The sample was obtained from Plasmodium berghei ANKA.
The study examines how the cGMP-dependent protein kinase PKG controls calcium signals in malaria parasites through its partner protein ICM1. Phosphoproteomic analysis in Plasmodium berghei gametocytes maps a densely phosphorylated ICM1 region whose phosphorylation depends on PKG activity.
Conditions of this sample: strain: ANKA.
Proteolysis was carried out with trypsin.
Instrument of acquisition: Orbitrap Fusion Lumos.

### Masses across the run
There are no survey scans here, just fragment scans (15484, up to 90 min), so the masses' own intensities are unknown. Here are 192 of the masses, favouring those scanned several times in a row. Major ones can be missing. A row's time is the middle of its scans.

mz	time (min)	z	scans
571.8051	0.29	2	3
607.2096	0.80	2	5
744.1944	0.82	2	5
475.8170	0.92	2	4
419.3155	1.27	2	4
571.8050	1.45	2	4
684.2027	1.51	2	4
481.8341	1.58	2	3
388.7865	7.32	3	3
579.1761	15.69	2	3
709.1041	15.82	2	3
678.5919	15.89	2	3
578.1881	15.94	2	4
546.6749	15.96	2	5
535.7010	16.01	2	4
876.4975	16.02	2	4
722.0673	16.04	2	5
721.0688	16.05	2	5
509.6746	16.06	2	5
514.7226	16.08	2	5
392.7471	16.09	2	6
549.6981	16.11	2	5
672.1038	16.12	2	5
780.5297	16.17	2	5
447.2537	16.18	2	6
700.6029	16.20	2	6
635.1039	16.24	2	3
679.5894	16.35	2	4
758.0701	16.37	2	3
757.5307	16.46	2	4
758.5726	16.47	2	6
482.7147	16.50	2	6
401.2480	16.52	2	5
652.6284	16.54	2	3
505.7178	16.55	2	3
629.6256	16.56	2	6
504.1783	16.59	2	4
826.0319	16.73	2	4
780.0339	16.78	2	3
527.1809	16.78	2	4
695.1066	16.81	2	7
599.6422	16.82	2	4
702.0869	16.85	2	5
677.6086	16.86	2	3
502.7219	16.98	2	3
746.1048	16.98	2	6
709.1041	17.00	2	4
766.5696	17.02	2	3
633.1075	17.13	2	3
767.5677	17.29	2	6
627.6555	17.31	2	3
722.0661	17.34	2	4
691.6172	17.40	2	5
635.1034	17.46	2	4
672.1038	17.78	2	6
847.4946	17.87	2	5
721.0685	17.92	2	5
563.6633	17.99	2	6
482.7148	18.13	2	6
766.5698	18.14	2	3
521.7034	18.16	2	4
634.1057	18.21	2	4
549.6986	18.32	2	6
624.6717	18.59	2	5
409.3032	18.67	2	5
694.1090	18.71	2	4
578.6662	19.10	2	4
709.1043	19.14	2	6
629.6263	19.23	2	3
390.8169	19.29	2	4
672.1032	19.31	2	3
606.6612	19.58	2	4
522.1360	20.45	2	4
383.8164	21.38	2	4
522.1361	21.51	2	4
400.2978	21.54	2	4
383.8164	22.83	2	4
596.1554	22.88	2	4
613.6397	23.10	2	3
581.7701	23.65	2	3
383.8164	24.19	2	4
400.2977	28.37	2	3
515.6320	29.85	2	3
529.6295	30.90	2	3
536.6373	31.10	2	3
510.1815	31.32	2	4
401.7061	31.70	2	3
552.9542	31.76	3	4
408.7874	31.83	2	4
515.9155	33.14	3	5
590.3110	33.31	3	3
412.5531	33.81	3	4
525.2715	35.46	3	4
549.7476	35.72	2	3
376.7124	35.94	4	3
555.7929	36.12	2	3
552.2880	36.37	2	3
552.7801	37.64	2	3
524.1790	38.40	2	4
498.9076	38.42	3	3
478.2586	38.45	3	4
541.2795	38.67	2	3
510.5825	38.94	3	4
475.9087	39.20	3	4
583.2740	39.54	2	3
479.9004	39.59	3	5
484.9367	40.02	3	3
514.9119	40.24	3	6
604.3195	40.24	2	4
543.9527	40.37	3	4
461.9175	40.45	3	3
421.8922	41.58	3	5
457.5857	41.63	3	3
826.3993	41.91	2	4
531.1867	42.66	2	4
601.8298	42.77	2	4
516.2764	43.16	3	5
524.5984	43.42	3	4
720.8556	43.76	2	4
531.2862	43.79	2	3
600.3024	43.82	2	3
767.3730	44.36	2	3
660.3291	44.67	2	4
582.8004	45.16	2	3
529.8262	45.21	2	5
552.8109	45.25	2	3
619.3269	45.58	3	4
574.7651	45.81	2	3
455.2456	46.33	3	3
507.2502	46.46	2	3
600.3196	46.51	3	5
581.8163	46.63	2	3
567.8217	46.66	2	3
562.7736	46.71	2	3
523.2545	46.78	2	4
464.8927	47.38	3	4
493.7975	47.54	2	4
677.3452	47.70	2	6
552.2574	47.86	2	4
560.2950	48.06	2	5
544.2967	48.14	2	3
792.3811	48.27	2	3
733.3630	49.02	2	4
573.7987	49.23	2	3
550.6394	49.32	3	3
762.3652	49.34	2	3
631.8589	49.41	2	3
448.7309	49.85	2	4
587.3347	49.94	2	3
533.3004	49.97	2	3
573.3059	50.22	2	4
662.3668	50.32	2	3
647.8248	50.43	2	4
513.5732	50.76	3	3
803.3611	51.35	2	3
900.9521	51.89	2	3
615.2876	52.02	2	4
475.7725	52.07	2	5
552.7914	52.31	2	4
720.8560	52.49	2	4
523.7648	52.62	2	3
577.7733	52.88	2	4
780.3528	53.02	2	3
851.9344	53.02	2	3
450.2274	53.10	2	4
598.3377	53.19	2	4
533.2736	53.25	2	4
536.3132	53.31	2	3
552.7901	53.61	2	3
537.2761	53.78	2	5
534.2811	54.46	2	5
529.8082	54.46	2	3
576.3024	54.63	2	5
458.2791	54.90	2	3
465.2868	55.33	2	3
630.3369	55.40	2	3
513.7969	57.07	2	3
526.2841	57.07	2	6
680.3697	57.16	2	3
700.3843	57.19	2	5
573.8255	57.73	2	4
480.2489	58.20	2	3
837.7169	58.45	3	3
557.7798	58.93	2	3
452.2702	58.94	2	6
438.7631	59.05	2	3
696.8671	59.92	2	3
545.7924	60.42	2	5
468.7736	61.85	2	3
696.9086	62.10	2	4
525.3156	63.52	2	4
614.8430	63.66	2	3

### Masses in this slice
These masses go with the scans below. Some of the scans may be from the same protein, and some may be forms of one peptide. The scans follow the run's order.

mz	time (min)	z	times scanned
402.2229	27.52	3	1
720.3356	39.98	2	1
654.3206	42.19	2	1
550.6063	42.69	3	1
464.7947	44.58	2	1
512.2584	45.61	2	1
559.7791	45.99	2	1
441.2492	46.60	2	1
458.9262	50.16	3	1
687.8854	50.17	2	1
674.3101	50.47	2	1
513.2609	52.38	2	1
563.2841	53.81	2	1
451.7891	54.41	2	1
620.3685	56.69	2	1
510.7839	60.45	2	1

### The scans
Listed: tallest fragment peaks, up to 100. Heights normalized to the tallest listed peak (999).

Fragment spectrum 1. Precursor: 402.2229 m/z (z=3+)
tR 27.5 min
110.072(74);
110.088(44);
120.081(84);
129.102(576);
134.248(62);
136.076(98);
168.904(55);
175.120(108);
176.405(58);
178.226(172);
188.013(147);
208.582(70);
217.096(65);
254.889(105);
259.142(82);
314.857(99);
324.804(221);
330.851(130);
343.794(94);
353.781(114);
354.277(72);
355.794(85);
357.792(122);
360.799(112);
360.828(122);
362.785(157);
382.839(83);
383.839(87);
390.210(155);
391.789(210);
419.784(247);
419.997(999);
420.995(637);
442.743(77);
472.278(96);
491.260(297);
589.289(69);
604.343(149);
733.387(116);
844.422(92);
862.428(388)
Possible peptides:
1) ITKEEITNTR, 99%
Peak assignments: 175.120 -> y1 | 259.142 -> y2-NH3 | 390.210 -> y3 | 472.278 -> b4 | 491.260 -> y4 | 604.343 -> y5 | 733.387 -> y6 | 844.422 -> y7-H2O | 862.428 -> y7

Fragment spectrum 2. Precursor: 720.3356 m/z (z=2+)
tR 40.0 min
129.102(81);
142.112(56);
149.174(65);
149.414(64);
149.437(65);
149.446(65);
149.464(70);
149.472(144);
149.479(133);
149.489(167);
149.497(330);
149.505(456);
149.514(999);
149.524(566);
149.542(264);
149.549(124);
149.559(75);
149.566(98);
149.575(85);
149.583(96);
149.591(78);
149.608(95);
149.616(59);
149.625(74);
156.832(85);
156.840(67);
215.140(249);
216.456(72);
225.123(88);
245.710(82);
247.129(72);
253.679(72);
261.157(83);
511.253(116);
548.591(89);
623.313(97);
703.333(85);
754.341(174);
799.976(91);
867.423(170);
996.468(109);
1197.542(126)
Possible peptides:
1) ELSNELNESYNK, 99%
Peak assignments: 129.102 -> y1-H2O | 215.140 -> a2 | 225.123 -> b2-H2O | 261.157 -> y2 | 511.253 -> y4 | 754.341 -> y6 | 867.423 -> y7 | 996.468 -> y8 | 1197.542 -> y10

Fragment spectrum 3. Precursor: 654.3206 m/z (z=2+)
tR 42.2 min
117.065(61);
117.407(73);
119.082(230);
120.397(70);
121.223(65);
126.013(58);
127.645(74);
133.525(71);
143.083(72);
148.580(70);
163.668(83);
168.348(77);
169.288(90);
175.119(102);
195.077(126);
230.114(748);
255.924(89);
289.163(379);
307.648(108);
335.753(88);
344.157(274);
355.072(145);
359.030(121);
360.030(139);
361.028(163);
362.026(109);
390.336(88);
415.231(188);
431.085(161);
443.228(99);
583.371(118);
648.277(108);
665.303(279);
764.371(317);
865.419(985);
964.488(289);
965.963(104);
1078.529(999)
Possible peptides:
1) TQNVTVNFDNR, 99%
Peak assignments: 175.119 -> y1 | 230.114 -> b2 | 289.163 -> y2 | 344.157 -> b3 | 415.231 -> a4 | 443.228 -> b4 | 648.277 -> y5-NH3 | 665.303 -> y5 | 764.371 -> y6 | 865.419 -> y7 | 964.488 -> y8 | 1078.529 -> y9

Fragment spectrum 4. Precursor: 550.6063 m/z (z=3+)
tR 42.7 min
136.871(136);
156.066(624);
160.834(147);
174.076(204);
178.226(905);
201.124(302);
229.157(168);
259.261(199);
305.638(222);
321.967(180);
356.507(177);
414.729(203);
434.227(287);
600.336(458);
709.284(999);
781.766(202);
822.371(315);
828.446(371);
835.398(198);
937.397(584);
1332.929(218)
Possible peptides:
1) KKDDILDIC(+57.02)DSAEK, 90%
Peak assignments: 414.729 -> b7^2+ | 434.227 -> y4 | 600.336 -> b5 | 709.284 -> y6 | 822.371 -> y7 | 828.446 -> b7 | 937.397 -> y8

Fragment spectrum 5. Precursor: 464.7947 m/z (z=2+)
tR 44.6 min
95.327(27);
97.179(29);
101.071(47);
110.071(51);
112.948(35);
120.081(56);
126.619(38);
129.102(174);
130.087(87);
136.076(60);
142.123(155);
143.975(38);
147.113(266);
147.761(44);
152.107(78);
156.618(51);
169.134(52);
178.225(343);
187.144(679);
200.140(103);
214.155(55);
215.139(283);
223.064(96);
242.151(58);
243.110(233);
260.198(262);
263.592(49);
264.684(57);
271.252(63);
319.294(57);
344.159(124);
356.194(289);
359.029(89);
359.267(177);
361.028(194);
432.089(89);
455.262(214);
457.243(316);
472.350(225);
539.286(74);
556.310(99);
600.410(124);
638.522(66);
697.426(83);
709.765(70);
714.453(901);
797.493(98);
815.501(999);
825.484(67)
Possible peptides:
1) ITNQLVLK, 99%
Peak assignments: 101.071 -> Q immonium | 129.102 -> y1-H2O | 130.087 -> y1-NH3 | 147.113 -> y1 | 187.144 -> a2 | 214.155 -> int QL-CO | 215.139 -> b2 | 242.151 -> int QL | 243.110 -> int NQ | 260.198 -> y2 | 344.159 -> int TNQ | 356.194 -> int NQL | 359.267 -> y3 | 455.262 -> int NQLV | 457.243 -> b4 | 472.350 -> y4 | 600.410 -> y5 | 697.426 -> y6-NH3 | 714.453 -> y6 | 797.493 -> y7-H2O | 815.501 -> y7

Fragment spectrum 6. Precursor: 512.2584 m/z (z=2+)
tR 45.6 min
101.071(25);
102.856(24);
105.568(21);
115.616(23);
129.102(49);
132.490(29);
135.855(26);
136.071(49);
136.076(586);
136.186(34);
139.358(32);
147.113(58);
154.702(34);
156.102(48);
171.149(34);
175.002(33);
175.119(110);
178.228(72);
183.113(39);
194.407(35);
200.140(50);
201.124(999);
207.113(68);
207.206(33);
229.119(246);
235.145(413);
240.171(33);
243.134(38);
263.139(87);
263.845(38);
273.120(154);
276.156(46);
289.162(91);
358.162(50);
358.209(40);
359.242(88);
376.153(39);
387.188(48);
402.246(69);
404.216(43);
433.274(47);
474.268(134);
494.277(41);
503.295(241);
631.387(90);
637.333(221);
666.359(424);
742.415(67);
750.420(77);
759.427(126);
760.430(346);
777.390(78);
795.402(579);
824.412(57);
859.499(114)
Possible peptides:
1) DIEYTLNR, 99%
Peak assignments: 136.076 -> Y immonium | 175.119 -> y1 | 201.124 -> a2 | 229.119 -> b2 | 243.134 -> int IE | 289.162 -> y2 | 358.162 -> b3 | 402.246 -> y3 | 503.295 -> y4 | 666.359 -> y5 | 777.390 -> y6-H2O | 795.402 -> y6
Probable second peptide in the scan: TGNIYDIAR/2 at m/z 511.77, with 273.120 -> b3 | 359.242 -> y3 | 474.268 -> y4 | 637.333 -> y5 | 750.420 -> y6

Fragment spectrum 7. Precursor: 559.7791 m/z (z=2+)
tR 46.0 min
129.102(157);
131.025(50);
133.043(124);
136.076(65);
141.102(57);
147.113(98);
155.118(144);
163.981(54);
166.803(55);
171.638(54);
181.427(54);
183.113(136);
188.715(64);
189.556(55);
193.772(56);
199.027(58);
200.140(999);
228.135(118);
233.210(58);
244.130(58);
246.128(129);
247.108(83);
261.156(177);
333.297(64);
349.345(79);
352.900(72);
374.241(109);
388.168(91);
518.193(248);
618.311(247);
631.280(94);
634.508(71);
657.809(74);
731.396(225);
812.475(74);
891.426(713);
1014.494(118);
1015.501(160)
Possible peptides:
1) NIC(+57.02)IDEINK, 99%
Peak assignments: 129.102 -> y1-H2O | 133.043 -> C(cam) immonium | 147.113 -> y1 | 200.140 -> a2 | 228.135 -> b2 | 244.130 -> y2-NH3 | 261.156 -> y2 | 374.241 -> y3 | 388.168 -> b3 | 518.193 -> int C(+57.02)IDE | 618.311 -> y5 | 731.396 -> y6 | 891.426 -> y7

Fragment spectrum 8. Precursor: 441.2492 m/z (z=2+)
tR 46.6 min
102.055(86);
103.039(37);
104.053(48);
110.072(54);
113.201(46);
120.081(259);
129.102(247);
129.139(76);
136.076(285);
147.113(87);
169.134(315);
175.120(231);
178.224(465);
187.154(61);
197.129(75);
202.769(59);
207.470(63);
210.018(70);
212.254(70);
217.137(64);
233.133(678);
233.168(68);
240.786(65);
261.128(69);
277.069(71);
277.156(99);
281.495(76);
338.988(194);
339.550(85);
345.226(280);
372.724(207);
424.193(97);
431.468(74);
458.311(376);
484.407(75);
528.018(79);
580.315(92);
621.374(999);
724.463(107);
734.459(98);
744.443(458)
Possible peptides:
1) M(+15.99)IYLVAR, 99%
Peak assignments: 104.053 -> M immonium | 136.076 -> Y immonium | 175.120 -> y1 | 197.129 -> b2-CH4SO | 233.133 -> a2 | 261.128 -> b2 | 277.156 -> int IY | 345.226 -> y3 | 424.193 -> b3 | 458.311 -> y4 | 621.374 -> y5 | 734.459 -> y6

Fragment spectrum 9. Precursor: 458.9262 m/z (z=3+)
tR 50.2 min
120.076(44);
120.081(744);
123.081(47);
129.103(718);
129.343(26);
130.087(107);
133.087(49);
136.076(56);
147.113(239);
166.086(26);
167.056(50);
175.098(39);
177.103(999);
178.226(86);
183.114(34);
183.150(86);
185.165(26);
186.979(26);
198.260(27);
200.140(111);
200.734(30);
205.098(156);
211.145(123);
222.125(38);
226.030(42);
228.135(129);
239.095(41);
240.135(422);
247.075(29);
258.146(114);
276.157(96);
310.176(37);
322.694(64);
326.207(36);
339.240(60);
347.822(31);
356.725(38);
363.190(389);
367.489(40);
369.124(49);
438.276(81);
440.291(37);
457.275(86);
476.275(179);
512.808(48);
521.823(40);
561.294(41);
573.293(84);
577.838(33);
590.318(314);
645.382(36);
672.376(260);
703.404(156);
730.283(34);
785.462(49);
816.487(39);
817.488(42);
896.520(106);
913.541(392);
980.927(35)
Possible peptides:
1) GFEKPLLNISEK, 99%
Peak assignments: 120.081 -> F immonium | 129.103 -> y1-H2O | 130.087 -> y1-NH3 | 147.113 -> y1 | 177.103 -> a2 | 183.150 -> int PL-CO | 200.140 -> int LN-CO | 205.098 -> b2 | 211.145 -> int PL | 228.135 -> int LN | 258.146 -> y2-H2O | 276.157 -> y2 | 339.240 -> int KPL | 363.190 -> y3 | 438.276 -> int PLLN | 457.275 -> y8^2+ | 476.275 -> y4 | 512.808 -> y9-NH3^2+ | 573.293 -> y5-NH3 | 590.318 -> y5 | 672.376 -> b6 | 703.404 -> y6 | 785.462 -> b7 | 816.487 -> y7 | 896.520 -> y8-NH3 | 913.541 -> y8

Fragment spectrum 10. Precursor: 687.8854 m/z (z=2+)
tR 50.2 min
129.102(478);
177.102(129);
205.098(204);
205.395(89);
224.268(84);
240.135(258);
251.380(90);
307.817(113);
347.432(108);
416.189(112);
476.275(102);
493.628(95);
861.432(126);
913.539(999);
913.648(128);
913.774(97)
The same neutral mass as scan 9, in a different charge state and at about the same time. The peaks in common include that scan's b2, y4 and y8.
Possible peptides:
1) GFEKPLLNISEK, 90%
Peak assignments: 129.102 -> y1-H2O | 177.102 -> a2 | 205.098 -> b2 | 476.275 -> y4 | 913.539 -> y8

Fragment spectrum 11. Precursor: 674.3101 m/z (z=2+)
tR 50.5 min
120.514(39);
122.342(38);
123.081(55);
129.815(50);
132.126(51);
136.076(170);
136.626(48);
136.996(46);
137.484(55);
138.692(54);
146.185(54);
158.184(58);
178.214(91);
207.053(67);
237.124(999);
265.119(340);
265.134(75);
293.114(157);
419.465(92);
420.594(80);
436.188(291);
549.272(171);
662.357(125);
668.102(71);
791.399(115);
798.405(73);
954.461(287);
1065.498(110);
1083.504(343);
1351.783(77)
Possible peptides:
1) TYEYEIIC(+57.02)EK, 99%
Peak assignments: 136.076 -> Y immonium | 237.124 -> a2 | 265.119 -> b2 | 293.114 -> int YE | 436.188 -> y3 | 549.272 -> y4 | 662.357 -> y5 | 791.399 -> y6 | 954.461 -> y7 | 1065.498 -> y8-H2O | 1083.504 -> y8

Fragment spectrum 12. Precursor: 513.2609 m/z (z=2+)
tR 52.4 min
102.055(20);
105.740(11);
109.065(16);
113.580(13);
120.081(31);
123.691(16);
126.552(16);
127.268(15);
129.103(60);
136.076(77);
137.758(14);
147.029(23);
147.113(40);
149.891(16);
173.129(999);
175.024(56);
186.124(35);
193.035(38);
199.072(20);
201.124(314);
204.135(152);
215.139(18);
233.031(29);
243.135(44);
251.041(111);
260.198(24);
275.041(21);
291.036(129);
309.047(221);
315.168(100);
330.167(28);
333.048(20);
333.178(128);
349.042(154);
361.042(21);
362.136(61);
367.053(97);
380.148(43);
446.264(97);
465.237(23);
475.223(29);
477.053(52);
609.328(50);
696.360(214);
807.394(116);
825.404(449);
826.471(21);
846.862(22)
Possible peptides:
1) SLESYLEGK, 99%
Peak assignments: 102.055 -> E immonium | 129.103 -> y1-H2O | 136.076 -> Y immonium | 147.113 -> y1 | 173.129 -> a2 | 186.124 -> y2-H2O | 201.124 -> b2 | 204.135 -> y2 | 215.139 -> int LE-CO | 243.135 -> int LE | 315.168 -> y3-H2O | 330.167 -> b3 | 333.178 -> y3 | 362.136 -> int ESY-H2O | 380.148 -> int ESY | 446.264 -> y4 | 609.328 -> y5 | 696.360 -> y6 | 807.394 -> y7-H2O | 825.404 -> y7

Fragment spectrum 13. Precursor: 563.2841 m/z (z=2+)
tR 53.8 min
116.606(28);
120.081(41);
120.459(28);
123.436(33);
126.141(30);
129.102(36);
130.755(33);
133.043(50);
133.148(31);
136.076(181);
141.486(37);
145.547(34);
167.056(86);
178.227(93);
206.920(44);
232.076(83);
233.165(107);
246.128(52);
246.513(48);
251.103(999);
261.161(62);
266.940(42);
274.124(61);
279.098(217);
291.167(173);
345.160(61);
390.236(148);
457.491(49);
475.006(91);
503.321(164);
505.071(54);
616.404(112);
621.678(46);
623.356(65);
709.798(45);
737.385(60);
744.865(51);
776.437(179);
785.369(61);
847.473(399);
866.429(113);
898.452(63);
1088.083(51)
Possible peptides:
1) DYAC(+57.02)ILVGSK, 99%
Peak assignments: 129.102 -> y1-H2O | 133.043 -> C(cam) immonium | 136.076 -> Y immonium | 232.076 -> int AC(+57.02) | 246.128 -> int C(+57.02)I-CO | 251.103 -> a2 | 274.124 -> int C(+57.02)I | 279.098 -> b2 | 291.167 -> y3 | 345.160 -> int AC(+57.02)I | 390.236 -> y4 | 503.321 -> y5 | 616.404 -> y6 | 776.437 -> y7 | 847.473 -> y8

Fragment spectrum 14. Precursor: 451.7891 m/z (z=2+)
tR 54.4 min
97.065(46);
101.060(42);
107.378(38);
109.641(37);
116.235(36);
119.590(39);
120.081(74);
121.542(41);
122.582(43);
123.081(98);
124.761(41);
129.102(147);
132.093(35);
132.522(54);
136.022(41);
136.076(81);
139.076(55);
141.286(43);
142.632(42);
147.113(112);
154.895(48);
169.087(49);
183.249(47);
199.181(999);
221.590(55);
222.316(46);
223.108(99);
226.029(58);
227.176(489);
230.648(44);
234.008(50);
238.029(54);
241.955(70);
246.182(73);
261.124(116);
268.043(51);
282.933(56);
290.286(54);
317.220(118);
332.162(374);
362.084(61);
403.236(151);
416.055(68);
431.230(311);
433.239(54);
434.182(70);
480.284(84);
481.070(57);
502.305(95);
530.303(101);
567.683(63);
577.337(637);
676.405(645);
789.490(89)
Possible peptides:
1) LIVPYAVK, 99%
Peak assignments: 129.102 -> y1-H2O | 136.076 -> Y immonium | 147.113 -> y1 | 199.181 -> a2 | 227.176 -> b2 | 246.182 -> y2 | 261.124 -> int PY | 317.220 -> y3 | 332.162 -> int PYA | 431.230 -> int VPYA | 480.284 -> y4 | 577.337 -> y5 | 676.405 -> y6 | 789.490 -> y7

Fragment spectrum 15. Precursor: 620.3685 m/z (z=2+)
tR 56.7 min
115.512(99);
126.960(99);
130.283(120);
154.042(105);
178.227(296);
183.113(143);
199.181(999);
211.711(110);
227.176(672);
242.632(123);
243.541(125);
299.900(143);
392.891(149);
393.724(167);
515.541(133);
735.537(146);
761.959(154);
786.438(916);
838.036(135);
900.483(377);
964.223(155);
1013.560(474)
Possible peptides:
1) IIINPSIDNIK, 90%
Peak assignments: 199.181 -> a2 | 227.176 -> b2 | 393.724 -> y7^2+ | 786.438 -> y7 | 900.483 -> y8 | 1013.560 -> y9

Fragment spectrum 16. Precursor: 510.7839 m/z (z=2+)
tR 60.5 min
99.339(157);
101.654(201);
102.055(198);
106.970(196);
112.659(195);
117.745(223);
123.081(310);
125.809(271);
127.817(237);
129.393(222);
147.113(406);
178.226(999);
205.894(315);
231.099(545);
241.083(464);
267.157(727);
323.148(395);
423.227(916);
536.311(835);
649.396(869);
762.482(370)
Possible peptides:
1) EEILIFEK, 99%
Peak assignments: 102.055 -> a1 | 147.113 -> y1 | 231.099 -> a2 | 241.083 -> b2-H2O | 423.227 -> y3 | 536.311 -> y4 | 649.396 -> y5 | 762.482 -> y6

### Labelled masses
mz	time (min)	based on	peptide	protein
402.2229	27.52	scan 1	ITKEEITNTR	Dynein heavy chain, putative (A0A509AED0)
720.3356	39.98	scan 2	ELSNELNESYNK	Dynein heavy chain, putative (A0A509AED0)
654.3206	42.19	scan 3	TQNVTVNFDNR	Dynein heavy chain, putative (A0A509AED0)
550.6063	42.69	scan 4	KKDDILDIC(+57.02)DSAEK	Dynein heavy chain, putative (A0A509AED0)
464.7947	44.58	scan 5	ITNQLVLK	Dynein heavy chain, putative (A0A509AED0)
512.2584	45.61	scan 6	DIEYTLNR	Dynein heavy chain, putative (A0A509AED0)
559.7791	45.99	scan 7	NIC(+57.02)IDEINK	Dynein heavy chain, putative (A0A509AED0)
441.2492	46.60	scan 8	M(+15.99)IYLVAR	Dynein heavy chain, putative (A0A509AED0)
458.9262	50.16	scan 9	GFEKPLLNISEK	Dynein heavy chain, putative (A0A509AED0)
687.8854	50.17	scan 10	GFEKPLLNISEK	Dynein heavy chain, putative (A0A509AED0)
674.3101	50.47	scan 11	TYEYEIIC(+57.02)EK	Dynein heavy chain, putative (A0A509AED0)
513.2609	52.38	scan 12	SLESYLEGK	Dynein heavy chain, putative (A0A509AED0)
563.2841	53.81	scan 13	DYAC(+57.02)ILVGSK	Dynein heavy chain, putative (A0A509AED0)
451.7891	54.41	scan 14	LIVPYAVK	Dynein heavy chain, putative (A0A509AED0)
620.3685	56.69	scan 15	IIINPSIDNIK	Dynein heavy chain, putative (A0A509AED0)
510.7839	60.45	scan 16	EEILIFEK	Dynein heavy chain, putative (A0A509AED0)

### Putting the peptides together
- Scans 1, 2, 3, 4, 5, 6, 7, 8, 9, 10, 11, 12, 13, 14, 15 and 16: 15 peptides of Dynein heavy chain, putative (PBANKA_0416100, A0A509AED0). These scans cover residues 132-140, 170-179, 360-366, 381-388, 818-829, 974-984, 1040-1047, 1055-1062, 1163-1172, 1238-1248, 1654-1665, 1839-1846, 2027-2040, 2069-2078 and 2202-2210 of its 5834 residues.